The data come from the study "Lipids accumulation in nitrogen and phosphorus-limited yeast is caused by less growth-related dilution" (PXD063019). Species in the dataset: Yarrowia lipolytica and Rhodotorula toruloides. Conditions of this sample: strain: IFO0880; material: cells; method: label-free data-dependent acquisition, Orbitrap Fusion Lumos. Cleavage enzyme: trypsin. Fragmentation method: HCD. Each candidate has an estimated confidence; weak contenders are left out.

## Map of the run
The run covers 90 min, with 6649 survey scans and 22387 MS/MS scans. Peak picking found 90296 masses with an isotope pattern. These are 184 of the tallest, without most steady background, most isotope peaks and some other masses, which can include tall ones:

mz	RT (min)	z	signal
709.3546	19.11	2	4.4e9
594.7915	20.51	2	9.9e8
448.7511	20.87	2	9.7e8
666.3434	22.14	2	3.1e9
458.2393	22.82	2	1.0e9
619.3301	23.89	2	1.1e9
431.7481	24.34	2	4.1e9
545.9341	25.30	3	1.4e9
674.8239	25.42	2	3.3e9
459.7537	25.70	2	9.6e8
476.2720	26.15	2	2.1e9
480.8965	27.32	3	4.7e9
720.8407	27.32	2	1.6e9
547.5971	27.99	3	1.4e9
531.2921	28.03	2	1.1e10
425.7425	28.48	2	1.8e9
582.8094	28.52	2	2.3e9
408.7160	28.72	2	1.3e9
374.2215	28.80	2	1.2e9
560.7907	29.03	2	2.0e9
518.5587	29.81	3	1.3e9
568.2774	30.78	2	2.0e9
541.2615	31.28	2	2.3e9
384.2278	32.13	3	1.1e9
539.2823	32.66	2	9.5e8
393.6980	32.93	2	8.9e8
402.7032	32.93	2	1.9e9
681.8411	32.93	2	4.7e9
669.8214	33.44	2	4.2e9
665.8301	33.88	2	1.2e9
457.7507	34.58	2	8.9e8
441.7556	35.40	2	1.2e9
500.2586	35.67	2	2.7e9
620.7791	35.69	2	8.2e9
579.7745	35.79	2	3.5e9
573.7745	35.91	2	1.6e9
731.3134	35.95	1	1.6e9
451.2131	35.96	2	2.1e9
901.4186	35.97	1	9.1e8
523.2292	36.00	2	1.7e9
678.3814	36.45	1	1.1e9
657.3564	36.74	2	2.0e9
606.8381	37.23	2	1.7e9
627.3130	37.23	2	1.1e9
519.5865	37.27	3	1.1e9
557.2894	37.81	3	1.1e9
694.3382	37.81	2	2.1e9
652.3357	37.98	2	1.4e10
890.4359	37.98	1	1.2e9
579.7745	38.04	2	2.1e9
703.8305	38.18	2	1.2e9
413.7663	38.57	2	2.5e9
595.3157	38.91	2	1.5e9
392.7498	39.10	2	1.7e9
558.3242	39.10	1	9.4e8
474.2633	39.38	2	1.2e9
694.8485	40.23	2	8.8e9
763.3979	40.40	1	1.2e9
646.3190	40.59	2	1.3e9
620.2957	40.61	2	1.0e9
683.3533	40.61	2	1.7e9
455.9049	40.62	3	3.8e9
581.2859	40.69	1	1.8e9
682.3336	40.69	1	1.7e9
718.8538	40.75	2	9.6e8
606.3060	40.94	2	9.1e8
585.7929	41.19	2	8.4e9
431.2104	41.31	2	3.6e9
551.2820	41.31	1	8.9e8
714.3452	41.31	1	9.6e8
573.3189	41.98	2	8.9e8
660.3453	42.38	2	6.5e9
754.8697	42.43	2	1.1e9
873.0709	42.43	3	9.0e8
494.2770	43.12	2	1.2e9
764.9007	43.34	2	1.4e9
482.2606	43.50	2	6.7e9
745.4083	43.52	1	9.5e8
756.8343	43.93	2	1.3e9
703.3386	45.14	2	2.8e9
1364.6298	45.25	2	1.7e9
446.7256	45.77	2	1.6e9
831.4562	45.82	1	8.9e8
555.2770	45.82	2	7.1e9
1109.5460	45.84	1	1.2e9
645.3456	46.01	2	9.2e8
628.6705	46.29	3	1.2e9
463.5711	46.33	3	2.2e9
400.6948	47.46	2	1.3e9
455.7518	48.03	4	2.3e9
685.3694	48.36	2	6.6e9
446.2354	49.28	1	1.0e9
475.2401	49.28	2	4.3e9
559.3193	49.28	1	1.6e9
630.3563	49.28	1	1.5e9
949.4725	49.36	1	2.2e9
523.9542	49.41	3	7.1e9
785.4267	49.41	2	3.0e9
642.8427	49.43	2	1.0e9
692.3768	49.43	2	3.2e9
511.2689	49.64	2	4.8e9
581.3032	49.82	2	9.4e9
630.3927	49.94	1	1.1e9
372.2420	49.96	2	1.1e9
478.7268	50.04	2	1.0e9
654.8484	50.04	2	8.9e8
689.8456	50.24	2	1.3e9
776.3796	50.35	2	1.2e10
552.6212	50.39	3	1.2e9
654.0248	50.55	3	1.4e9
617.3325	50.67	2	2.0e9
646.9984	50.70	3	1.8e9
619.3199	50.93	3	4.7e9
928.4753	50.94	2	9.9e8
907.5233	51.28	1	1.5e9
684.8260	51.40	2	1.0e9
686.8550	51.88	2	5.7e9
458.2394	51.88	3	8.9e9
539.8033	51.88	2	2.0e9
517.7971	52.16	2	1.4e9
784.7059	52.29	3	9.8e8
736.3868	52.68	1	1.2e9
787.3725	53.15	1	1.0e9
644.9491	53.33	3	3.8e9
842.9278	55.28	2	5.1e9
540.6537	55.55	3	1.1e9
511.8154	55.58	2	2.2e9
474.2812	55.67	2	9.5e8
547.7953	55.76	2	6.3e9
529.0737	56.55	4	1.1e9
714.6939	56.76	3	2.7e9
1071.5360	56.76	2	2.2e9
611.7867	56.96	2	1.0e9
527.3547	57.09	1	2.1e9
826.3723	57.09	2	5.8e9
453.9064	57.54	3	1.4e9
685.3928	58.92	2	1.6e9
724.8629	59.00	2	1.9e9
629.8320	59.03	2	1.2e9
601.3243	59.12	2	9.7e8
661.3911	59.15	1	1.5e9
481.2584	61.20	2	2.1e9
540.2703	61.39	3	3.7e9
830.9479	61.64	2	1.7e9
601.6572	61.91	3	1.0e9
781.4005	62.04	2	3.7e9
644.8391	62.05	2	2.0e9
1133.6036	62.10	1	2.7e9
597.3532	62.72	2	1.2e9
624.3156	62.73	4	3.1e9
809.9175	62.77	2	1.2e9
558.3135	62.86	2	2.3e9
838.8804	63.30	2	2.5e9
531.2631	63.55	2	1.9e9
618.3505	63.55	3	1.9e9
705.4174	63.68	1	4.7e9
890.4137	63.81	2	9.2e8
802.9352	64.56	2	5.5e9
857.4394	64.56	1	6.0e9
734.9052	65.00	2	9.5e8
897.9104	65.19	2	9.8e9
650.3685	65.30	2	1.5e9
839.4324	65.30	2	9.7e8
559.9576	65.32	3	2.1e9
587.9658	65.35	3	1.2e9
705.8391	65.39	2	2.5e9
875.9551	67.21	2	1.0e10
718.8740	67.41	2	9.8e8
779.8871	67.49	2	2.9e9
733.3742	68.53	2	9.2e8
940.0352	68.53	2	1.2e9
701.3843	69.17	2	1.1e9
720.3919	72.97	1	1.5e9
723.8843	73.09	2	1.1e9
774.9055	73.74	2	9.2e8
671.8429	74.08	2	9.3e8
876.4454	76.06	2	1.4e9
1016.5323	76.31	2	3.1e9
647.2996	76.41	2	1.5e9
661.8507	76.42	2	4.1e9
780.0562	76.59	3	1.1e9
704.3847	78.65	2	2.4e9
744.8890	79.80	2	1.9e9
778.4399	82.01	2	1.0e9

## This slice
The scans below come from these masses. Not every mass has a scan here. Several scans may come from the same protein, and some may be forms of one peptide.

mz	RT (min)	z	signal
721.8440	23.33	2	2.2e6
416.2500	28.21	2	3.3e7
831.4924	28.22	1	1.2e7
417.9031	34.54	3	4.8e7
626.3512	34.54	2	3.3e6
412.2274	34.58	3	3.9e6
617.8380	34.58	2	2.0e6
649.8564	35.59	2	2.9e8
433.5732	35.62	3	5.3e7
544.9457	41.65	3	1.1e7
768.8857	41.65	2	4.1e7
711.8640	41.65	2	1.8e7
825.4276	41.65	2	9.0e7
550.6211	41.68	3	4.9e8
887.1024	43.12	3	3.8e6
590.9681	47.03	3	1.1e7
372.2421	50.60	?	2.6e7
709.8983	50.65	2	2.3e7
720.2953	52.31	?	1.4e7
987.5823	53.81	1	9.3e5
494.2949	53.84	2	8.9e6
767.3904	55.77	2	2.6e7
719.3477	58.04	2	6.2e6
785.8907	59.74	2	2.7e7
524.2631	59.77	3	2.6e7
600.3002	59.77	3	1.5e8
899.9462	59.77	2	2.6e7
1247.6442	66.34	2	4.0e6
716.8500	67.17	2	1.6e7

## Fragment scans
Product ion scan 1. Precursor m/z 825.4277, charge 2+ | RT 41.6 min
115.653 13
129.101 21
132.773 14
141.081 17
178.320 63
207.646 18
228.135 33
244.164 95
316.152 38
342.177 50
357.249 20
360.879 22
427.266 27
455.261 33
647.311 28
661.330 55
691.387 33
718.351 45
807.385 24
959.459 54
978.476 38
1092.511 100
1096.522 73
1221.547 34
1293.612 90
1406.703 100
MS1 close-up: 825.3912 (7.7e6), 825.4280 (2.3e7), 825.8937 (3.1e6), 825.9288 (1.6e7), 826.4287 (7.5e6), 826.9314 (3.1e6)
Potential peptides:
1. LNNLVHGSEEAELPK (prob. 99%)
Matched peaks: 129.101 -> y_1-18; 228.135 -> b_2; 244.164 -> y_2; 342.177 -> b_3; 357.249 -> y_3; 427.266 -> a_4; 455.261 -> b_4; 647.311 -> b_12^2; 691.387 -> b_6; 959.459 -> y_9; 1096.522 -> y_10; 1293.612 -> b_12; 1406.703 -> b_13
Likely co-fragmented peptide: LSDLEGGPYGPGASSSR (2+), giving 316.152 -> b_3; 661.330 -> y_7; 718.351 -> y_8; 1092.511 -> y_12; 1221.547 -> y_13

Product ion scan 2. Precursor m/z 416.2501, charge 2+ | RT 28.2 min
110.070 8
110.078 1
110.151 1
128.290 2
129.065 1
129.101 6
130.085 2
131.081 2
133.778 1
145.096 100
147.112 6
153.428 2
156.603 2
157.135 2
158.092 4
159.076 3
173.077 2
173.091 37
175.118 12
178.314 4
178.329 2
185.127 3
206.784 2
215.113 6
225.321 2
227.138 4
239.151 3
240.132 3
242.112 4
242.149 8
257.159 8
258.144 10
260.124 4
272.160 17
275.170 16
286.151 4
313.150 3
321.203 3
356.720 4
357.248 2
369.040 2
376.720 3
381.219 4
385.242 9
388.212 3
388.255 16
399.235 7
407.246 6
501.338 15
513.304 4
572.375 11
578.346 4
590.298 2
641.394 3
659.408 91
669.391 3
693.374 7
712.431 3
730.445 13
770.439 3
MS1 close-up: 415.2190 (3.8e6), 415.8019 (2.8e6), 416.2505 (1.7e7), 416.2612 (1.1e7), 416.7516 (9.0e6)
Potential peptides:
1. TASALLQK (prob. 99%)
Matched peaks: 129.101 -> y_1-18; 130.085 -> y_1-17; 131.081 -> int. AS-28; 145.096 -> a_2; 147.112 -> y_1; 157.135 -> int. AL-28; 159.076 -> int. AS; 173.091 -> b_2; 185.127 -> int. AL; 242.112 -> b_3-18; 242.149 -> int. LQ; 257.159 -> y_2-18; 258.144 -> y_2-17; 260.124 -> b_3; 272.160 -> int. SAL; 275.170 -> y_2; 313.150 -> b_4-18; 321.203 -> y_6-18^2; 356.720 -> y_7-18^2; 385.242 -> int. SALL; 388.255 -> y_3; 407.246 -> precursor-18^2; 501.338 -> y_4; 572.375 -> y_5; 641.394 -> y_6-18; 659.408 -> y_6; 712.431 -> y_7-18; 730.445 -> y_7

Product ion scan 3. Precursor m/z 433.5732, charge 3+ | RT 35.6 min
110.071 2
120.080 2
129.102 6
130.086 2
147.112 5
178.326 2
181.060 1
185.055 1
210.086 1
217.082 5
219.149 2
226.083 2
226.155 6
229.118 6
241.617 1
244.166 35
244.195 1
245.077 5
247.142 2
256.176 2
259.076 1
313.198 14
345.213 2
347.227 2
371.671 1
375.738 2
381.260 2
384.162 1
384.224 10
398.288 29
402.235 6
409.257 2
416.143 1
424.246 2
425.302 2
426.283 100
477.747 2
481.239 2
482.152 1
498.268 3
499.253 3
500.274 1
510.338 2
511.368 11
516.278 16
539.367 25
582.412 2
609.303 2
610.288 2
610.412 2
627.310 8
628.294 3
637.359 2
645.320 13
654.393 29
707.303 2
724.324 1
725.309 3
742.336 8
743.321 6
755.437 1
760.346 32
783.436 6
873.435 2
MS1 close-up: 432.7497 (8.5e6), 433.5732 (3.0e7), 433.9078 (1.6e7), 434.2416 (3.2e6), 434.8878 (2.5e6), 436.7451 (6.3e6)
Potential peptides:
1. RVGLLDENGTPK (prob. 99%)
Matched peaks: 120.080 -> b_2-17^2; 129.102 -> y_1-18; 130.086 -> y_1-17; 147.112 -> y_1; 217.082 -> int. DE-28; 226.155 -> y_2-18; 229.118 -> int. LD; 244.166 -> y_2; 245.077 -> int. DE; 256.176 -> b_2; 313.198 -> b_3; 345.213 -> y_3; 371.671 -> y_7-18^2; 384.224 -> y_4-18; 398.288 -> a_4; 402.235 -> y_4; 409.257 -> b_4-17; 416.143 -> int. DENG; 426.283 -> b_4; 498.268 -> y_5-18; 499.253 -> y_5-17; 511.368 -> a_5; 516.278 -> y_5; 539.367 -> b_5; 627.310 -> y_6-18; 628.294 -> y_6-17; 645.320 -> y_6; 654.393 -> b_6; 742.336 -> y_7-18; 743.321 -> y_7-17; 755.437 -> a_7; 760.346 -> y_7; 783.436 -> b_7; 873.435 -> y_8

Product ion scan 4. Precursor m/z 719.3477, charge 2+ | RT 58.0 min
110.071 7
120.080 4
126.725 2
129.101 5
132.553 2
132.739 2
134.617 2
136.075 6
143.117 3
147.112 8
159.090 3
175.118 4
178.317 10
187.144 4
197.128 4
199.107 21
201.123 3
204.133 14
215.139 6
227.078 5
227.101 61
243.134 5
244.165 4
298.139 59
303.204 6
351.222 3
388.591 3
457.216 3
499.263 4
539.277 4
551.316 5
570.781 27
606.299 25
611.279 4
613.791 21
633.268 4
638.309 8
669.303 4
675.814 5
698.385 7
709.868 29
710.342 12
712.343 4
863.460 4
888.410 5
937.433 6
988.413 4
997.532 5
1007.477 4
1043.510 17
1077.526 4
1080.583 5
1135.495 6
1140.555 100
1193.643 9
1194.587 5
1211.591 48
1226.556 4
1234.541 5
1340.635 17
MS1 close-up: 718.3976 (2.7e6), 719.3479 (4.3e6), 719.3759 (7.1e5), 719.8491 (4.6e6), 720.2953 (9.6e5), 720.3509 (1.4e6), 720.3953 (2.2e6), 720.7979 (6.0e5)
Potential peptides:
1. PEAPSEEFTFVGK (prob. 99%)
Matched peaks: 120.080 -> immonium F; 129.101 -> y_1-18; 147.112 -> y_1; 199.107 -> a_2; 204.133 -> y_2; 227.101 -> b_2; 298.139 -> b_3; 303.204 -> y_3; 551.316 -> y_5; 570.781 -> y_10^2; 606.299 -> y_11^2; 698.385 -> y_6; 710.342 -> precursor-18^2; 988.413 -> b_9; 1043.510 -> y_9; 1135.495 -> b_10; 1140.555 -> y_10; 1211.591 -> y_11; 1234.541 -> b_11; 1340.635 -> y_12

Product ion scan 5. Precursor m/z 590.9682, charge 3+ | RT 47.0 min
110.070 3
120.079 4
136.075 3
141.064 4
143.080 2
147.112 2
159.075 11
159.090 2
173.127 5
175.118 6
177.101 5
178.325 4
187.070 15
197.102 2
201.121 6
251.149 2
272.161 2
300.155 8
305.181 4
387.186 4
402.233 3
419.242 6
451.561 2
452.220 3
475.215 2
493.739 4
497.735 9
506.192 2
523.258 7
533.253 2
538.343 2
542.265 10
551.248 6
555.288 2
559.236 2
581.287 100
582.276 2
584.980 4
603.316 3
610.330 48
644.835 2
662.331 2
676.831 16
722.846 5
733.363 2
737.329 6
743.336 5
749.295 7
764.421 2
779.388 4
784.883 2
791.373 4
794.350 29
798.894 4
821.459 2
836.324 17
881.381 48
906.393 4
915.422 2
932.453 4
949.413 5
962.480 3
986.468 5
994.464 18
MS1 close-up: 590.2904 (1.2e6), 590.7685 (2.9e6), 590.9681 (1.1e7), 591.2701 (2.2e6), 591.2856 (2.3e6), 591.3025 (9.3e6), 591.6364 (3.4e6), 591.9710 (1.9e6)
Potential peptides:
1. GRLPADVRDEAGDIMR (prob. 99%)
Matched peaks: 159.075 -> int. AD-28; 175.118 -> y_1; 187.070 -> int. AD; 197.102 -> b_2-17; 387.186 -> y_7-18^2; 419.242 -> y_3; 555.288 -> b_10^2; 581.287 -> y_10^2; 610.330 -> b_6; 662.331 -> y_6; 676.831 -> b_13^2; 722.846 -> y_13^2; 779.388 -> y_14^2; 791.373 -> y_7; 798.894 -> b_15^2; 906.393 -> y_8

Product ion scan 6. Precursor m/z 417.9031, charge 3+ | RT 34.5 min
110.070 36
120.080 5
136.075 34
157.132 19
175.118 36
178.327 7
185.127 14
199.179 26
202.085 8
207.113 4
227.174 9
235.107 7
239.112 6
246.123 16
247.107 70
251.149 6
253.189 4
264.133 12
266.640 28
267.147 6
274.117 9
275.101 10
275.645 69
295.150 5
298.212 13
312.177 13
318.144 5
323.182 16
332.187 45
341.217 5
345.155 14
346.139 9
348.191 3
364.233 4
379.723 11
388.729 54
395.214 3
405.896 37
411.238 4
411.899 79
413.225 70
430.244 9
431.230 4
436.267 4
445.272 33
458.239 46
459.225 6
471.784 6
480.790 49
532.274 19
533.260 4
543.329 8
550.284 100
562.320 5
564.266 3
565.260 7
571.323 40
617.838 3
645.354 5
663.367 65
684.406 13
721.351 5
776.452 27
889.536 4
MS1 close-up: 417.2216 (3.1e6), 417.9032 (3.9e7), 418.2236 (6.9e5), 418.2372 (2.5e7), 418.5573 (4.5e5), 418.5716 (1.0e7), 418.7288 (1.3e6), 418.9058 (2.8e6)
Potential peptides:
1. QYALIIHTHR (prob. 99%)
Matched peaks: 110.070 -> immonium H; 136.075 -> immonium Y; 157.132 -> int. AL-28; 175.118 -> y_1; 185.127 -> int. AL; 199.179 -> int. LI-28; 207.113 -> y_3^2; 227.174 -> int. LI; 235.107 -> int. YA; 239.112 -> int. HT; 251.149 -> int. IH; 264.133 -> a_2; 266.640 -> y_4-18^2; 274.117 -> b_2-18; 275.101 -> b_2-17; 275.645 -> y_4^2; 295.150 -> y_2-17; 298.212 -> int. ALI; 312.177 -> y_2; 323.182 -> y_5-18^2; 332.187 -> y_5^2; 345.155 -> b_3-18; 346.139 -> b_3-17; 348.191 -> int. YAL; 364.233 -> int. IIH; 379.723 -> y_6-18^2; 388.729 -> y_6^2; 395.214 -> y_3-18; 411.238 -> b_7-18^2; 411.899 -> precursor-18^3; 413.225 -> y_3; 436.267 -> y_7-18^2; 445.272 -> y_7^2; 458.239 -> b_4-18; 459.225 -> b_4-17; 471.784 -> y_8-18^2; 480.790 -> y_8^2; 532.274 -> y_4-18; 533.260 -> y_4-17; 550.284 -> y_4; 562.320 -> y_9^2; 571.323 -> b_5-18; 645.354 -> y_5-18; 663.367 -> y_5; 684.406 -> b_6-18; 776.452 -> y_6; 889.536 -> y_7

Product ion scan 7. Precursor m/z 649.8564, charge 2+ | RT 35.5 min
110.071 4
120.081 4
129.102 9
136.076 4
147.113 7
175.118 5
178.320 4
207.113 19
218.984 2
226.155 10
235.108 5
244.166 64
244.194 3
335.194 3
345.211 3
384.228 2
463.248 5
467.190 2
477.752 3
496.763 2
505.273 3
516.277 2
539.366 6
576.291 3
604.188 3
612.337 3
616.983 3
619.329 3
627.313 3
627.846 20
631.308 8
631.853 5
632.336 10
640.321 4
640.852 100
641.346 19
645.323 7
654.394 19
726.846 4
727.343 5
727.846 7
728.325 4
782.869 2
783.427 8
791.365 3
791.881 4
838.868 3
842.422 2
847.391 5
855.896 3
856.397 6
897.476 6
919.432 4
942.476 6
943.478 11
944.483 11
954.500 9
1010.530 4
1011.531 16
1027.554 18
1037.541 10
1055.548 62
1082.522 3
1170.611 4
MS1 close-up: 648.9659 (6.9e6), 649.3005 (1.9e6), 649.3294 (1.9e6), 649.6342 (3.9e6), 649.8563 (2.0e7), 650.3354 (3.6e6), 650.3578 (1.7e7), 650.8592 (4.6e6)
The same neutral mass as scan 3, in a different charge state and at about the same time. Shared peaks include that scan's b_5, b_6, y_1, y_2, y_3, y_5 and y_6.
Potential peptides:
1. RVGLLDENGTPK (prob. 99%)
Matched peaks: 129.102 -> y_1-18; 147.113 -> y_1; 226.155 -> y_2-18; 244.166 -> y_2; 345.211 -> y_3; 384.228 -> y_4-18; 477.752 -> b_9^2; 516.277 -> y_5; 539.366 -> b_5; 627.313 -> y_6-18; 640.852 -> precursor-18^2; 641.346 -> precursor-17^2; 645.323 -> y_6; 654.394 -> b_6; 856.397 -> y_8-17; 897.476 -> b_8; 954.500 -> b_9; 1027.554 -> a_10; 1037.541 -> b_10-18; 1055.548 -> b_10

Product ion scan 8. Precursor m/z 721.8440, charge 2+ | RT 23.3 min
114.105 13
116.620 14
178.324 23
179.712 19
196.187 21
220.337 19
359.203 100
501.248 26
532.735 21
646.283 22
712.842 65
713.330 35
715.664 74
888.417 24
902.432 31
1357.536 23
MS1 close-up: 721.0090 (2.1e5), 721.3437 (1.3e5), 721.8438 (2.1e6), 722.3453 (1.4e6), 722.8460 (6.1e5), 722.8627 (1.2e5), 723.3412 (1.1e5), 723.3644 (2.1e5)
Potential peptides: unidentified

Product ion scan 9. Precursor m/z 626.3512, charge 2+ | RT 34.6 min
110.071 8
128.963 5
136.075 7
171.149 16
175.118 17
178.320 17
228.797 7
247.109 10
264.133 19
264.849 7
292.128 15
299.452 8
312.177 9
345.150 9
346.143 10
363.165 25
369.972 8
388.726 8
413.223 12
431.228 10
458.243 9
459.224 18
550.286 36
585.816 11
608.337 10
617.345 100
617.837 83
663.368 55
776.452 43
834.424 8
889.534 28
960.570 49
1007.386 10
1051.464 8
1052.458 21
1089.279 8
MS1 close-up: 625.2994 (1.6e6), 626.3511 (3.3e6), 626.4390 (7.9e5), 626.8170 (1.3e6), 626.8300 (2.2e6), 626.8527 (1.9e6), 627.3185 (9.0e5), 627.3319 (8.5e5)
Same neutral mass as scan 6, at another charge and at about the same time. Shared peaks include that scan's y_1, y_2, y_3, y_4, y_5, y_6, y_6^2 and y_7.
Potential peptides:
1. QYALIIHTHR (prob. 99%)
Matched peaks: 110.071 -> immonium H; 136.075 -> immonium Y; 175.118 -> y_1; 264.133 -> a_2; 292.128 -> b_2; 312.177 -> y_2; 345.150 -> b_3-18; 346.143 -> b_3-17; 363.165 -> b_3; 388.726 -> y_6^2; 413.223 -> y_3; 459.224 -> b_4-17; 550.286 -> y_4; 617.345 -> precursor-18^2; 617.837 -> precursor-17^2; 663.368 -> y_5; 776.452 -> y_6; 889.534 -> y_7; 960.570 -> y_8

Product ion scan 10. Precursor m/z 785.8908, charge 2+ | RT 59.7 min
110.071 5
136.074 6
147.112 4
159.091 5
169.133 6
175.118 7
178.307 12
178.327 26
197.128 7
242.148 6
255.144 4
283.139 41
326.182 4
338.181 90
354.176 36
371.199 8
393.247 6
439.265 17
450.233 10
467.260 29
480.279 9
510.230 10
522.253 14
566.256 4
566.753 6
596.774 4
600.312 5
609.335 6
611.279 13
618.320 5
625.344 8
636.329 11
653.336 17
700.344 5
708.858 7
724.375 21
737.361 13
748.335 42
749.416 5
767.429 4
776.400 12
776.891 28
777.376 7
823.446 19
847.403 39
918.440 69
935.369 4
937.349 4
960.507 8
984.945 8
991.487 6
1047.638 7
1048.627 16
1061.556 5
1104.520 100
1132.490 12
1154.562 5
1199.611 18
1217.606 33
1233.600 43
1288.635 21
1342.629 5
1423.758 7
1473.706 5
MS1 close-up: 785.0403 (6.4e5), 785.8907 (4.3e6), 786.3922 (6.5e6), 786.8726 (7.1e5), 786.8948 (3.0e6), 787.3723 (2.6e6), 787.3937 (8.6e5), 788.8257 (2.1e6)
Potential peptides:
1. PGQALWAVHTGDYR (prob. 99%)
Matched peaks: 110.071 -> immonium H; 136.074 -> immonium Y; 159.091 -> immonium W; 175.118 -> y_1; 255.144 -> a_3; 283.139 -> b_3; 326.182 -> a_4; 338.181 -> y_2; 354.176 -> b_4; 439.265 -> a_5; 450.233 -> b_5-17; 467.260 -> b_5; 510.230 -> y_4; 611.279 -> y_5; 625.344 -> a_6; 653.336 -> b_6; 700.344 -> y_12-17^2; 708.858 -> y_12^2; 724.375 -> b_7; 737.361 -> y_13^2; 748.335 -> y_6; 776.891 -> precursor-18^2; 777.376 -> precursor-17^2; 823.446 -> b_8; 847.403 -> y_7; 918.440 -> y_8; 960.507 -> b_9; 1061.556 -> b_10; 1104.520 -> y_9; 1217.606 -> y_10; 1233.600 -> b_12; 1288.635 -> y_11; 1473.706 -> y_13

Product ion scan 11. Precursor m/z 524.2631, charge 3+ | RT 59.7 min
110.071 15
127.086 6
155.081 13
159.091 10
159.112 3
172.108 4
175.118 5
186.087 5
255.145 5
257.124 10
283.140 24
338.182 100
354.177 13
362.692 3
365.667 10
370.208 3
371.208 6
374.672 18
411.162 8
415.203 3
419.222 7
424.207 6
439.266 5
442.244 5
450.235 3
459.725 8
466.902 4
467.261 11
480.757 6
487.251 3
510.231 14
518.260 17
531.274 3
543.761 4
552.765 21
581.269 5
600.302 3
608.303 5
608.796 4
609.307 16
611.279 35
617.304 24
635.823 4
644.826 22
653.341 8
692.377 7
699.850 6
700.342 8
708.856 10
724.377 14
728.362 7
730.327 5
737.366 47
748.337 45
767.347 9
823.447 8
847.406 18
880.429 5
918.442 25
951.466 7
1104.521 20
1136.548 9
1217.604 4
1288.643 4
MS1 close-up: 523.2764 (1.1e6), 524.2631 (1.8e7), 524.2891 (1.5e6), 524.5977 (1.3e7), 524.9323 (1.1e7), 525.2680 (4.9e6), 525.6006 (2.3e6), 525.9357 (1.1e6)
The same neutral mass as scan 10, at another charge and at about the same time. Recurring here: scan 10's y_6, y_7, y_8, y_9, y_10, y_11, y_12^2 and y_13^2.
Potential peptides:
1. PGQALWAVHTGDYR (prob. 99%)
Matched peaks: 110.071 -> immonium H; 127.086 -> a_2; 155.081 -> b_2; 159.091 -> immonium W; 175.118 -> y_1; 186.087 -> int. GQ; 255.145 -> a_3; 257.124 -> int. GQA; 283.140 -> b_3; 338.182 -> y_2; 354.177 -> b_4; 365.667 -> y_6-18^2; 370.208 -> int. GQAL; 371.208 -> int. ALW; 374.672 -> y_6^2; 411.162 -> int. HTGD; 415.203 -> y_7-18^2; 424.207 -> y_7^2; 439.266 -> a_5; 442.244 -> int. ALWA; 450.235 -> b_5-17; 459.725 -> y_8^2; 467.261 -> b_5; 480.757 -> b_9^2; 510.231 -> y_4; 518.260 -> precursor-18^3; 531.274 -> b_10^2; 543.761 -> y_9-18^2; 552.765 -> y_9^2; 600.302 -> y_10-18^2; 608.303 -> b_12-18^2; 608.796 -> b_12-17^2; 609.307 -> y_10^2; 611.279 -> y_5; 617.304 -> b_12^2; 635.823 -> y_11-18^2; 644.826 -> y_11^2; 653.341 -> b_6; 699.850 -> y_12-18^2; 700.342 -> y_12-17^2; 708.856 -> y_12^2; 724.377 -> b_7; 728.362 -> y_13-18^2; 730.327 -> y_6-18; 737.366 -> y_13^2; 748.337 -> y_6; 823.447 -> b_8; 847.406 -> y_7; 918.442 -> y_8; 1104.521 -> y_9; 1217.604 -> y_10; 1288.643 -> y_11

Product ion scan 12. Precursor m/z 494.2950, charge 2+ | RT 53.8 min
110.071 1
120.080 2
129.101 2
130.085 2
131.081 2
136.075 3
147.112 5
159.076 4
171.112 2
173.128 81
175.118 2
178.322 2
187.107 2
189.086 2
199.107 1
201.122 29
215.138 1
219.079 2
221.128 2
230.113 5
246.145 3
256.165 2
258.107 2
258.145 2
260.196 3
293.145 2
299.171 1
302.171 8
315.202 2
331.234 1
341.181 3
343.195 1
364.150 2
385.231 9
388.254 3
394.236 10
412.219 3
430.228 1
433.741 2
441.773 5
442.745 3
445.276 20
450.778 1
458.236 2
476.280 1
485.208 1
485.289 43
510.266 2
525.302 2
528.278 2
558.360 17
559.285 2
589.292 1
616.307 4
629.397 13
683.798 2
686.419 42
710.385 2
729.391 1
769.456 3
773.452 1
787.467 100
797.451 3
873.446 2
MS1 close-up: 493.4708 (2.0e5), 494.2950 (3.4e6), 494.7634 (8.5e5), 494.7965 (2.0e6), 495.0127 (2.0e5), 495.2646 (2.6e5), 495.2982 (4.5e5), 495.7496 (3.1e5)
Potential peptides:
1. SLTGALGGALK (prob. 99%)
Matched peaks: 129.101 -> y_1-18; 130.085 -> y_1-17; 131.081 -> int. TG-28; 147.112 -> y_1; 159.076 -> int. TG; 171.112 -> int. LG; 173.128 -> a_2; 201.122 -> b_2; 215.138 -> int. LT; 230.113 -> int. TGA; 260.196 -> y_2; 299.171 -> int. GALG; 302.171 -> b_3; 315.202 -> y_7^2; 331.234 -> y_3; 341.181 -> b_4-18; 343.195 -> int. LTGA; 385.231 -> y_9-18^2; 388.254 -> y_4; 394.236 -> y_9^2; 412.219 -> b_5-18; 430.228 -> b_5; 441.773 -> y_10-18^2; 445.276 -> y_5; 450.778 -> y_10^2; 485.289 -> precursor-18^2; 525.302 -> b_6-18; 558.360 -> y_6; 629.397 -> y_7; 686.419 -> y_8; 710.385 -> b_9-18; 769.456 -> y_9-18; 787.467 -> y_9

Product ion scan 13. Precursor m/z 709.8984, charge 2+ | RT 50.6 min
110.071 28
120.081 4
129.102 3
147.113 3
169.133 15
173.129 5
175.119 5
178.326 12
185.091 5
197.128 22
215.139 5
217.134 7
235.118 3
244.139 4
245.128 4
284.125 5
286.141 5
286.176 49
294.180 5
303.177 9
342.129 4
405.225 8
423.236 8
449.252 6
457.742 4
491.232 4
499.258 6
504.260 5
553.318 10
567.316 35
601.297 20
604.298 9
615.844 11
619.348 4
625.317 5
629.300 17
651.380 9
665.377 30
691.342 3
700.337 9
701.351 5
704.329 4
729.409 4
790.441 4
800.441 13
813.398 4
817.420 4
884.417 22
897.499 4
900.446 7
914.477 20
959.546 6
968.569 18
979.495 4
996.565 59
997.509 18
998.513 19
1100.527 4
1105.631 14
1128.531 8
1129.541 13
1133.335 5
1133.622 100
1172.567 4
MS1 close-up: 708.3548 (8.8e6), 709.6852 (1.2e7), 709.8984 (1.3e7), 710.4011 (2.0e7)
Potential peptides:
1. SRPQIFAPVHPVA (prob. 99%)
Matched peaks: 110.071 -> immonium H; 120.081 -> immonium F; 169.133 -> int. PV-28; 197.128 -> int. PV; 235.118 -> int. HP; 244.139 -> b_2; 286.176 -> y_3; 405.225 -> y_4-18; 423.236 -> y_4; 449.252 -> b_8^2; 567.316 -> b_10^2; 615.844 -> b_11^2; 665.377 -> b_12^2; 729.409 -> b_6; 800.441 -> b_7; 897.499 -> b_8; 968.569 -> a_9; 996.565 -> b_9; 1105.631 -> a_10; 1133.622 -> b_10

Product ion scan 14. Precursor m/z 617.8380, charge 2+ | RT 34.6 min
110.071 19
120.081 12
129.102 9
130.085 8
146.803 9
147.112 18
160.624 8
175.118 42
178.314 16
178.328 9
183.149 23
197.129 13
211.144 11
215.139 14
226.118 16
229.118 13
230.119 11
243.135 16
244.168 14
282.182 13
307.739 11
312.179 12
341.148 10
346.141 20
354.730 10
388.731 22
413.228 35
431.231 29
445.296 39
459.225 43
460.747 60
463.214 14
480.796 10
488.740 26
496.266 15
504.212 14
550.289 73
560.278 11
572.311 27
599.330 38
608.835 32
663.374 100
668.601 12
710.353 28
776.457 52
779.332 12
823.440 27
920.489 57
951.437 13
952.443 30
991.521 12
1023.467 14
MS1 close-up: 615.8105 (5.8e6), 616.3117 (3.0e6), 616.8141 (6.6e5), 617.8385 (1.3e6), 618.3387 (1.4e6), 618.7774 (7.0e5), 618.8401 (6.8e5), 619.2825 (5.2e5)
Relative to scan 6, the neutral mass is about 17.03 Da lighter. Recurring here: that scan's y_1, y_2, y_3, y_4, y_5, y_6, y_6^2 and y_8^2.
Potential peptides:
1. [-17.0265]-QYALIIHTHR (prob. 99%)
Matched peaks: 110.071 -> immonium H; 175.118 -> y_1; 312.179 -> y_2; 346.141 -> b_3; 388.731 -> y_6^2; 413.228 -> y_3; 431.231 -> a_4; 459.225 -> b_4; 480.796 -> y_8^2; 550.289 -> y_4; 572.311 -> b_5; 608.835 -> precursor-18^2; 663.374 -> y_5; 776.457 -> y_6

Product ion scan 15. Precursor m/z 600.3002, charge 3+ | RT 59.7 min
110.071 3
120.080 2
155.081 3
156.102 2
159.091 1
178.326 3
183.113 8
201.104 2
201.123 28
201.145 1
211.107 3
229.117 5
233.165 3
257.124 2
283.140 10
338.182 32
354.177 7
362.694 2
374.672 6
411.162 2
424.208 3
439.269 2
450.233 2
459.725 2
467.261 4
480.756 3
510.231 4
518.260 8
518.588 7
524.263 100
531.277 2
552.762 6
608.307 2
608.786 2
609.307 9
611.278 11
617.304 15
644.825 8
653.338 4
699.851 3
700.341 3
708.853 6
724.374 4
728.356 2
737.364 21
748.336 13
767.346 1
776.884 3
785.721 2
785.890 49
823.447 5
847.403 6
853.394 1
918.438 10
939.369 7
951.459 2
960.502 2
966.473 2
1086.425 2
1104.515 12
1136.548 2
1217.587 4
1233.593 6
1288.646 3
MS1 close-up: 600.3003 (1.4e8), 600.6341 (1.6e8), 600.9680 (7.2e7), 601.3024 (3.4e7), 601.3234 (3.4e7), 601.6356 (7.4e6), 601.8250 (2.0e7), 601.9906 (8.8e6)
Compared with scan 11, this peptide measures about 228.11 Da heavier. The two peak together, so the shorter may have broken off the longer in the ion source. The peaks in common include scan 11's y_8^2, y_9, y_9^2, y_10^2, y_11, y_11^2, y_12^2 and y_13^2.
Potential peptides:
1. EVPGQALWAVHTGDYR (prob. 99%)
Matched peaks: 110.071 -> immonium H; 155.081 -> int. PG; 159.091 -> immonium W; 201.123 -> a_2; 211.107 -> b_2-18; 229.117 -> b_2; 257.124 -> int. GQA; 283.140 -> int. PGQ; 338.182 -> y_2; 354.177 -> int. PGQA; 374.672 -> y_6^2; 411.162 -> int. HTGD; 424.208 -> y_7^2; 459.725 -> y_8^2; 467.261 -> int. PGQAL; 510.231 -> y_4; 524.263 -> y_14^3; 552.762 -> y_9^2; 609.307 -> y_10^2; 611.278 -> y_5; 644.825 -> y_11^2; 653.338 -> int. PGQALW; 699.851 -> y_12-18^2; 700.341 -> y_12-17^2; 708.853 -> y_12^2; 728.356 -> y_13-18^2; 737.364 -> y_13^2; 748.336 -> y_6; 776.884 -> y_14-18^2; 785.890 -> y_14^2; 847.403 -> y_7; 918.438 -> y_8; 1104.515 -> y_9; 1288.646 -> y_11

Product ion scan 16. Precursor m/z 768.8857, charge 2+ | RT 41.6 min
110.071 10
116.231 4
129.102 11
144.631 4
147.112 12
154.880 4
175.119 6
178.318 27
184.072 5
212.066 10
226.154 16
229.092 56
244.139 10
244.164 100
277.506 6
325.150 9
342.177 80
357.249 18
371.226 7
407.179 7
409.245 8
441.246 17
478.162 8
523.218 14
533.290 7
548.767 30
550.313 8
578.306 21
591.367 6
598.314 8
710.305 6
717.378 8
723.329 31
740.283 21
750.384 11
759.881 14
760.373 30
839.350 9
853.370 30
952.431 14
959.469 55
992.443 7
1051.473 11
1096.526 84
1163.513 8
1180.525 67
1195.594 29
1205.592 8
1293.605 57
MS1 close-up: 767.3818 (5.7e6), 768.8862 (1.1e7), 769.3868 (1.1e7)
Against scan 1, the neutral mass is about 113.08 Da lighter. The two peak together, so the shorter may have broken off the longer in the ion source. The peaks in common include scan 1's y_2, y_3, y_9 and y_10. Moved by the same mass: that scan's b_3 to 229.092 (b_2 here), b_4 to 342.177 (b_3 here), b_6 to 578.306 (b_5 here), b_12 to 1180.525 (b_11 here), b_13 to 1293.605 (b_12 here).
Potential peptides:
1. NNLVHGSEEAELPK (prob. 99%)
Matched peaks: 110.071 -> immonium H; 129.102 -> y_1-18; 147.112 -> y_1; 212.066 -> b_2-17; 226.154 -> y_2-18; 229.092 -> b_2; 244.164 -> y_2; 325.150 -> b_3-17; 342.177 -> b_3; 357.249 -> y_3; 441.246 -> b_4; 548.767 -> y_10^2; 550.313 -> a_5; 578.306 -> b_5; 759.881 -> precursor-18^2; 760.373 -> precursor-17^2; 959.469 -> y_9; 1051.473 -> b_10; 1096.526 -> y_10; 1163.513 -> b_11-17; 1180.525 -> b_11; 1195.594 -> y_11; 1293.605 -> b_12

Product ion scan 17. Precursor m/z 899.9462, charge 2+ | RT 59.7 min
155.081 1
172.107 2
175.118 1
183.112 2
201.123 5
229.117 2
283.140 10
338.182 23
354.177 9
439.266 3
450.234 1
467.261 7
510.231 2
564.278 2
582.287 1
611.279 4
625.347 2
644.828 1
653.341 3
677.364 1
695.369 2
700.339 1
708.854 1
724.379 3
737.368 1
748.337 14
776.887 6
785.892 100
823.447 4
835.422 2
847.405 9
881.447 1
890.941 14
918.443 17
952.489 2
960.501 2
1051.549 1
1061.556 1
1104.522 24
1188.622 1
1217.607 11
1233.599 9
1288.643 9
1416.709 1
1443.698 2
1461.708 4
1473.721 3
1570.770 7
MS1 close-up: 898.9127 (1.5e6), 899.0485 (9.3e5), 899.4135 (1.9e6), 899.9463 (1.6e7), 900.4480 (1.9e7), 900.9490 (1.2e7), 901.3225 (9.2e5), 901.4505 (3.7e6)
The same neutral mass as scan 15, at another charge and at about the same time. Recurring here: that scan's y_7, y_8, y_9, y_11, y_11^2, y_12^2, y_13^2 and y_14^2.
Potential peptides:
1. EVPGQALWAVHTGDYR (prob. 99%)
Matched peaks: 155.081 -> int. PG; 175.118 -> y_1; 201.123 -> a_2; 229.117 -> b_2; 283.140 -> int. PGQ; 338.182 -> y_2; 354.177 -> int. PGQA; 467.261 -> int. PGQAL; 510.231 -> y_4; 564.278 -> b_6-18; 582.287 -> b_6; 611.279 -> y_5; 644.828 -> y_11^2; 653.341 -> int. PGQALW; 677.364 -> b_7-18; 695.369 -> b_7; 700.339 -> y_12-17^2; 708.854 -> y_12^2; 737.368 -> y_13^2; 748.337 -> y_6; 776.887 -> y_14-18^2; 785.892 -> y_14^2; 835.422 -> y_15^2; 847.405 -> y_7; 881.447 -> b_8; 890.941 -> precursor-18^2; 918.443 -> y_8; 952.489 -> b_9; 1051.549 -> b_10; 1104.522 -> y_9; 1188.622 -> b_11; 1217.607 -> y_10; 1288.643 -> y_11; 1416.709 -> y_12; 1443.698 -> b_14-18; 1461.708 -> b_14; 1473.721 -> y_13; 1570.770 -> y_14

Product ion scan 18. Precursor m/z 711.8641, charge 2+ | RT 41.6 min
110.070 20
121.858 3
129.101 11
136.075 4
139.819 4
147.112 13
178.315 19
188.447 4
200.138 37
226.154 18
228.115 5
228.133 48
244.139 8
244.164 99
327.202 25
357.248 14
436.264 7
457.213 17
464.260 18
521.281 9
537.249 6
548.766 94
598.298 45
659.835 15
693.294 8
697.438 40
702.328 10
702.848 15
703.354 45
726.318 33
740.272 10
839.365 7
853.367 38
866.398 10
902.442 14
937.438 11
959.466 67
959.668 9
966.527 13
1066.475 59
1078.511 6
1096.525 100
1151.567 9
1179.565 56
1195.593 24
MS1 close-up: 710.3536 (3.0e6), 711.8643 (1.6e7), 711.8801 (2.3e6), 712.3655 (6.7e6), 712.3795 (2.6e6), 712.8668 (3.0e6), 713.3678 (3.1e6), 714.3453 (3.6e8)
Against scan 16, this peptide measures about 114.04 Da lighter. The two peak together, so the shorter may have broken off the longer in the ion source. Shared peaks include scan 16's y_1, y_2, y_3, y_9, y_10, y_10^2 and y_11. Moved by the same mass: scan 16's b_3 to 228.133 (b_2 here), b_4 to 327.202 (b_3 here), b_5 to 464.260 (b_4 here), b_10 to 937.438 (b_9 here), b_11 to 1066.475 (b_10 here).
Potential peptides:
1. NLVHGSEEAELPK (prob. 99%)
Matched peaks: 110.070 -> immonium H; 129.101 -> y_1-18; 147.112 -> y_1; 200.138 -> a_2; 226.154 -> y_2-18; 228.133 -> b_2; 244.164 -> y_2; 327.202 -> b_3; 357.248 -> y_3; 436.264 -> a_4; 464.260 -> b_4; 521.281 -> b_5; 548.766 -> y_10^2; 598.298 -> y_11^2; 702.848 -> precursor-18^2; 703.354 -> precursor-17^2; 866.398 -> b_8; 902.442 -> y_8; 937.438 -> b_9; 959.466 -> y_9; 1066.475 -> b_10; 1078.511 -> y_10-18; 1096.525 -> y_10; 1151.567 -> a_11; 1179.565 -> b_11; 1195.593 -> y_11

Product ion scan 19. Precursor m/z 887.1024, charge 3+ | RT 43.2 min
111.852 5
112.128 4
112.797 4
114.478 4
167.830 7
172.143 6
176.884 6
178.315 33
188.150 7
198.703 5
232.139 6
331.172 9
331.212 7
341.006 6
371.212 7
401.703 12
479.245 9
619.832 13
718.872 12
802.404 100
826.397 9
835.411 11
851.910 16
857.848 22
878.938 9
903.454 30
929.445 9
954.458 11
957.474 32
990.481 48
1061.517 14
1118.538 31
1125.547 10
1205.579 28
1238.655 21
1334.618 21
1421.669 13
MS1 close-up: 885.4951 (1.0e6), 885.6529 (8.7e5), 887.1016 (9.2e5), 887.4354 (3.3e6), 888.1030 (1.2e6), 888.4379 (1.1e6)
Potential peptides:
1. SSRPGSGINTPALSESGASTPTGSEVGR (prob. 90%)
Matched peaks: 232.139 -> y_2; 331.172 -> b_3; 331.212 -> y_3; 401.703 -> y_8^2; 479.245 -> b_10^2; 619.832 -> b_13^2; 718.872 -> b_15-18^2; 802.404 -> y_8; 826.397 -> b_18-18^2; 835.411 -> b_18^2; 851.910 -> y_18^2; 878.938 -> b_19^2; 903.454 -> y_9; 929.445 -> b_20^2; 957.474 -> b_10; 990.481 -> y_10; 1061.517 -> y_11; 1118.538 -> y_12; 1125.547 -> b_12; 1205.579 -> y_13; 1238.655 -> b_13; 1334.618 -> y_14; 1421.669 -> y_15

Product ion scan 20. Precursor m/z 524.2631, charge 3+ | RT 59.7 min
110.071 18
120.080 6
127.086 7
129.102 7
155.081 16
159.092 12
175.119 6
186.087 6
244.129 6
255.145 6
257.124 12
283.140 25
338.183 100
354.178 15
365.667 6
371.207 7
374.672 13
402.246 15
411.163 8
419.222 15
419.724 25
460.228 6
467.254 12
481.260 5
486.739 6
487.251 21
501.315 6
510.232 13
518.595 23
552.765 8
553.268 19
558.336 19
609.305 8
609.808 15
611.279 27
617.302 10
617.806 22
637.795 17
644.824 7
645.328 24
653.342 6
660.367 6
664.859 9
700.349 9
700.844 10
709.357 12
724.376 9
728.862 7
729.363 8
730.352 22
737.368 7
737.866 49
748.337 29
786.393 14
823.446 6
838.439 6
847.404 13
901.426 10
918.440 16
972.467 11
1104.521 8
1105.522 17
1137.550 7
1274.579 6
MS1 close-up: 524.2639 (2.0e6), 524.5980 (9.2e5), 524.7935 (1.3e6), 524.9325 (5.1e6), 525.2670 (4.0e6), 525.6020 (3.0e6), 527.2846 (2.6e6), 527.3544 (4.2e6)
Same precursor as scan 11 and at about the same time. Recurring here: scan 11's y_6^2, y_7, y_8, y_9, y_9^2, y_10^2, y_11^2 and y_13^2.
Potential peptides:
1. PGQALWAVHTGDYR (prob. 99%)
Matched peaks: 110.071 -> immonium H; 127.086 -> a_2; 155.081 -> b_2; 159.092 -> immonium W; 175.119 -> y_1; 186.087 -> int. GQ; 255.145 -> a_3; 257.124 -> int. GQA; 283.140 -> b_3; 338.183 -> y_2; 354.178 -> b_4; 365.667 -> y_6-18^2; 371.207 -> int. ALW; 374.672 -> y_6^2; 411.163 -> int. HTGD; 510.232 -> y_4; 552.765 -> y_9^2; 609.305 -> y_10^2; 611.279 -> y_5; 617.302 -> b_12^2; 644.824 -> y_11^2; 653.342 -> b_6; 724.376 -> b_7; 737.368 -> y_13^2; 748.337 -> y_6; 823.446 -> b_8; 847.404 -> y_7; 918.440 -> y_8; 1104.521 -> y_9

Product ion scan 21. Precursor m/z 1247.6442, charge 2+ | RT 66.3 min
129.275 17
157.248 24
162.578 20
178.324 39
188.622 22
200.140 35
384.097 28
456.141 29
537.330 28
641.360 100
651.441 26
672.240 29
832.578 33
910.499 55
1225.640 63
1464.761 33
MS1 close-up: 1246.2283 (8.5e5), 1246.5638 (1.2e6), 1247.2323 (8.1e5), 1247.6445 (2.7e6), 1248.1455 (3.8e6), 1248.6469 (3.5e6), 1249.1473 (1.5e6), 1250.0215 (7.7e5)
Potential peptides:
1. LAASPLTSSDSPAAPAFPATPPASAAK (prob. 60%)
Matched peaks: 200.140 -> y_2-18; 641.360 -> y_7; 910.499 -> y_10; 1225.640 -> y_13; 1464.761 -> y_16

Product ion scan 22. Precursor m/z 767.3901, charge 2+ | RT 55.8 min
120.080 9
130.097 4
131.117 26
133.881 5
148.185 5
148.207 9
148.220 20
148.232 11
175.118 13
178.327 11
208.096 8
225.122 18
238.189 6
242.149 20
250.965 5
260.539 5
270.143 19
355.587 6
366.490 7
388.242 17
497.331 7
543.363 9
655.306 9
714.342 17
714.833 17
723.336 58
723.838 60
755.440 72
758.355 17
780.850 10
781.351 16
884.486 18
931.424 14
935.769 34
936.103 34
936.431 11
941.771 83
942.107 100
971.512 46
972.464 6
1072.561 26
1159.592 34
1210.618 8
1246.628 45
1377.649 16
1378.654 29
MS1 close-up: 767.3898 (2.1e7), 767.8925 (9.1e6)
Potential peptides:
1. SSLSSTSEPDLAALR (prob. 50%)
2. SSISSTSEPDLAALR (prob. 50%)
Matched peaks, assuming the first: 175.118 -> y_1; 270.143 -> b_3-18; 543.363 -> y_5; 755.440 -> y_7; 884.486 -> y_8; 971.512 -> y_9; 1072.561 -> y_10; 1159.592 -> y_11; 1246.628 -> y_12

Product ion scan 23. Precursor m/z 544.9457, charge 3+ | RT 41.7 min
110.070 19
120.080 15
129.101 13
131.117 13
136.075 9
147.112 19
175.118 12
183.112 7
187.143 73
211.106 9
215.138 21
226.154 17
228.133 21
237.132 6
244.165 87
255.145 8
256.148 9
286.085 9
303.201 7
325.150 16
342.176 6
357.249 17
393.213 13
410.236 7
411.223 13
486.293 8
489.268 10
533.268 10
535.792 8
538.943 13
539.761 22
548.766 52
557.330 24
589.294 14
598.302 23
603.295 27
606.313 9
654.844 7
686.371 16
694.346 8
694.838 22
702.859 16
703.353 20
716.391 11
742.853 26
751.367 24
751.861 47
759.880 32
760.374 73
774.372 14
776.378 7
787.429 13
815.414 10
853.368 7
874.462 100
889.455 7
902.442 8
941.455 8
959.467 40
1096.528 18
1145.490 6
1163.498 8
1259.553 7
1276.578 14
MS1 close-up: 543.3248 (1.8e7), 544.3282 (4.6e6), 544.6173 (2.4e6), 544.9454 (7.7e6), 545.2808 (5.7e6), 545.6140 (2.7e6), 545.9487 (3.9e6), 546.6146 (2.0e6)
Compared with scan 1, the neutral mass is about 17.03 Da lighter. Recurring here: scan 1's b_2, y_2, y_3, y_9 and y_10. Shifted by that mass: scan 1's b_3 to 325.150, b_12 to 1276.578.
Potential peptides:
1. LNN[-17.0265]LVHGSEEAELPK (prob. 75%)
Matched peaks: 110.070 -> immonium H; 129.101 -> y_1-18; 147.112 -> y_1; 211.106 -> b_2-17; 226.154 -> y_2-18; 228.133 -> b_2; 244.165 -> y_2; 325.150 -> b_3; 357.249 -> y_3; 411.223 -> int. AELP; 486.293 -> y_4; 538.943 -> precursor-18^3; 539.761 -> y_10-18^2; 548.766 -> y_10^2; 557.330 -> y_5; 589.294 -> y_11-18^2; 598.302 -> y_11^2; 654.844 -> y_12^2; 686.371 -> y_6; 694.346 -> y_13-18^2; 694.838 -> y_13-17^2; 703.353 -> y_13^2; 751.367 -> y_14-18^2; 751.861 -> y_14-17^2; 760.374 -> y_14^2; 815.414 -> y_7; 902.442 -> y_8; 941.455 -> y_9-18; 959.467 -> y_9; 1096.528 -> y_10; 1259.553 -> b_12-17; 1276.578 -> b_12

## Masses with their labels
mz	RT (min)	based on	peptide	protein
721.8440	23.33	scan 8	unlabelled	-
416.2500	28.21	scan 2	TASALLQK	BY PROTMAP: gi|472583546|gb|EMS21179.1| DNA/RNA helicase, DEAD/DEAH box type [Rhodosporidium toruloides NP11] gi|647396907|emb|CDR39593.1| RHTO0S04e06854g1_1 [Rhodosporidium toruloides] (A0A0K3C7H4)
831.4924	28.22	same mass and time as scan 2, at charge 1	TASALLQK	BY PROTMAP: gi|472583546|gb|EMS21179.1| DNA/RNA helicase, DEAD/DEAH box type [Rhodosporidium toruloides NP11] gi|647396907|emb|CDR39593.1| RHTO0S04e06854g1_1 [Rhodosporidium toruloides] (A0A0K3C7H4)
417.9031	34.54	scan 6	QYALIIHTHR	BY PROTMAP: gi|472583546|gb|EMS21179.1| DNA/RNA helicase, DEAD/DEAH box type [Rhodosporidium toruloides NP11] gi|647396907|emb|CDR39593.1| RHTO0S04e06854g1_1 [Rhodosporidium toruloides] (A0A0K3C7H4)
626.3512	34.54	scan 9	QYALIIHTHR	BY PROTMAP: gi|472583546|gb|EMS21179.1| DNA/RNA helicase, DEAD/DEAH box type [Rhodosporidium toruloides NP11] gi|647396907|emb|CDR39593.1| RHTO0S04e06854g1_1 [Rhodosporidium toruloides] (A0A0K3C7H4)
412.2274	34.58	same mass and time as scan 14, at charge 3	[-17.0265]-QYALIIHTHR	BY PROTMAP: gi|472583546|gb|EMS21179.1| DNA/RNA helicase, DEAD/DEAH box type [Rhodosporidium toruloides NP11] gi|647396907|emb|CDR39593.1| RHTO0S04e06854g1_1 [Rhodosporidium toruloides] (A0A0K3C7H4)
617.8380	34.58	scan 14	[-17.0265]-QYALIIHTHR	BY PROTMAP: gi|472583546|gb|EMS21179.1| DNA/RNA helicase, DEAD/DEAH box type [Rhodosporidium toruloides NP11] gi|647396907|emb|CDR39593.1| RHTO0S04e06854g1_1 [Rhodosporidium toruloides] (A0A0K3C7H4)
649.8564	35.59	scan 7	RVGLLDENGTPK	BY PROTMAP: gi|472583546|gb|EMS21179.1| DNA/RNA helicase, DEAD/DEAH box type [Rhodosporidium toruloides NP11] gi|647396907|emb|CDR39593.1| RHTO0S04e06854g1_1 [Rhodosporidium toruloides] (A0A0K3C7H4)
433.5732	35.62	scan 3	RVGLLDENGTPK	BY PROTMAP: gi|472583546|gb|EMS21179.1| DNA/RNA helicase, DEAD/DEAH box type [Rhodosporidium toruloides NP11] gi|647396907|emb|CDR39593.1| RHTO0S04e06854g1_1 [Rhodosporidium toruloides] (A0A0K3C7H4)
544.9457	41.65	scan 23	LNN[-17.0265]LVHGSEEAELPK (uncertain)	BY PROTMAP: gi|472583546|gb|EMS21179.1| DNA/RNA helicase, DEAD/DEAH box type [Rhodosporidium toruloides NP11] gi|647396907|emb|CDR39593.1| RHTO0S04e06854g1_1 [Rhodosporidium toruloides] (A0A0K3C7H4), if the peptide is right
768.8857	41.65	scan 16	NNLVHGSEEAELPK	BY PROTMAP: gi|472583546|gb|EMS21179.1| DNA/RNA helicase, DEAD/DEAH box type [Rhodosporidium toruloides NP11] gi|647396907|emb|CDR39593.1| RHTO0S04e06854g1_1 [Rhodosporidium toruloides] (A0A0K3C7H4)
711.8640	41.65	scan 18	NLVHGSEEAELPK	BY PROTMAP: gi|472583546|gb|EMS21179.1| DNA/RNA helicase, DEAD/DEAH box type [Rhodosporidium toruloides NP11] gi|647396907|emb|CDR39593.1| RHTO0S04e06854g1_1 [Rhodosporidium toruloides] (A0A0K3C7H4)
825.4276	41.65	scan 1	LNNLVHGSEEAELPK	BY PROTMAP: gi|472583546|gb|EMS21179.1| DNA/RNA helicase, DEAD/DEAH box type [Rhodosporidium toruloides NP11] gi|647396907|emb|CDR39593.1| RHTO0S04e06854g1_1 [Rhodosporidium toruloides] (A0A0K3C7H4)
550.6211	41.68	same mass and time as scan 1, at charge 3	LNNLVHGSEEAELPK	BY PROTMAP: gi|472583546|gb|EMS21179.1| DNA/RNA helicase, DEAD/DEAH box type [Rhodosporidium toruloides NP11] gi|647396907|emb|CDR39593.1| RHTO0S04e06854g1_1 [Rhodosporidium toruloides] (A0A0K3C7H4)
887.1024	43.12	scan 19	SSRPGSGINTPALSESGASTPTGSEVGR	BY PROTMAP: gi|472583546|gb|EMS21179.1| DNA/RNA helicase, DEAD/DEAH box type [Rhodosporidium toruloides NP11] gi|647396907|emb|CDR39593.1| RHTO0S04e06854g1_1 [Rhodosporidium toruloides] (A0A0K3C7H4)
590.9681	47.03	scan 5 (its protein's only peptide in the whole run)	GRLPADVRDEAGDIMR	Conserved oligomeric Golgi complex subunit 2 (A0A2T0AJ28) (rests on one peptide)
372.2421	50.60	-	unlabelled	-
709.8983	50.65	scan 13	SRPQIFAPVHPVA	BY PROTMAP: gi|472583546|gb|EMS21179.1| DNA/RNA helicase, DEAD/DEAH box type [Rhodosporidium toruloides NP11] gi|647396907|emb|CDR39593.1| RHTO0S04e06854g1_1 [Rhodosporidium toruloides] (A0A0K3C7H4)
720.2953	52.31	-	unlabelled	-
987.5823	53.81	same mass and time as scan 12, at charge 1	SLTGALGGALK	BY PROTMAP: gi|472583546|gb|EMS21179.1| DNA/RNA helicase, DEAD/DEAH box type [Rhodosporidium toruloides NP11] gi|647396907|emb|CDR39593.1| RHTO0S04e06854g1_1 [Rhodosporidium toruloides] (A0A0K3C7H4)
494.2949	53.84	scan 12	SLTGALGGALK	BY PROTMAP: gi|472583546|gb|EMS21179.1| DNA/RNA helicase, DEAD/DEAH box type [Rhodosporidium toruloides NP11] gi|647396907|emb|CDR39593.1| RHTO0S04e06854g1_1 [Rhodosporidium toruloides] (A0A0K3C7H4)
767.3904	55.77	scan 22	SSLSSTSEPDLAALR (I or L uncertain)	BY PROTMAP: gi|472583546|gb|EMS21179.1| DNA/RNA helicase, DEAD/DEAH box type [Rhodosporidium toruloides NP11] gi|647396907|emb|CDR39593.1| RHTO0S04e06854g1_1 [Rhodosporidium toruloides] (A0A0K3C7H4)
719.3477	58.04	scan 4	PEAPSEEFTFVGK	BY PROTMAP: gi|472583546|gb|EMS21179.1| DNA/RNA helicase, DEAD/DEAH box type [Rhodosporidium toruloides NP11] gi|647396907|emb|CDR39593.1| RHTO0S04e06854g1_1 [Rhodosporidium toruloides] (A0A0K3C7H4)
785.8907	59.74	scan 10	PGQALWAVHTGDYR	BY PROTMAP: gi|472583546|gb|EMS21179.1| DNA/RNA helicase, DEAD/DEAH box type [Rhodosporidium toruloides NP11] gi|647396907|emb|CDR39593.1| RHTO0S04e06854g1_1 [Rhodosporidium toruloides] (A0A0K3C7H4)
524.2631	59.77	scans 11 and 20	PGQALWAVHTGDYR	BY PROTMAP: gi|472583546|gb|EMS21179.1| DNA/RNA helicase, DEAD/DEAH box type [Rhodosporidium toruloides NP11] gi|647396907|emb|CDR39593.1| RHTO0S04e06854g1_1 [Rhodosporidium toruloides] (A0A0K3C7H4)
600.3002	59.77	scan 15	EVPGQALWAVHTGDYR	BY PROTMAP: gi|472583546|gb|EMS21179.1| DNA/RNA helicase, DEAD/DEAH box type [Rhodosporidium toruloides NP11] gi|647396907|emb|CDR39593.1| RHTO0S04e06854g1_1 [Rhodosporidium toruloides] (A0A0K3C7H4)
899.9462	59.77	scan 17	EVPGQALWAVHTGDYR	BY PROTMAP: gi|472583546|gb|EMS21179.1| DNA/RNA helicase, DEAD/DEAH box type [Rhodosporidium toruloides NP11] gi|647396907|emb|CDR39593.1| RHTO0S04e06854g1_1 [Rhodosporidium toruloides] (A0A0K3C7H4)
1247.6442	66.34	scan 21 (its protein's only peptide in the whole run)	LAASPLTSSDSPAAPAFPATPPASAAK (uncertain)	ADP-ribosylation factor family-domain containing protein (A0A2T0AAA1), if the peptide is right (rests on one peptide)
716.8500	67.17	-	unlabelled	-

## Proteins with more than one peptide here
- Scans 1, 2, 3, 4, 6, 7, 9, 10, 11, 12, 13, 14, 15, 16, 17, 18, 19, 20 and 22: 13 peptides of BY PROTMAP: gi|472583546|gb|EMS21179.1| DNA/RNA helicase, DEAD/DEAH box type [Rhodosporidium toruloides NP11] gi|647396907|emb|CDR39593.1| RHTO0S04e06854g1_1 [Rhodosporidium toruloides] (FGENESH: predicted gene_1.276, A0A0K3C7H4). These scans cover residues 390-404, 514-524, 549-576, 691-698, 923-938, 1029-1038, 1067-1079, 1293-1305, 1447-1461 and 1500-1511 of its 1831 residues. Scan 23 may belong here too.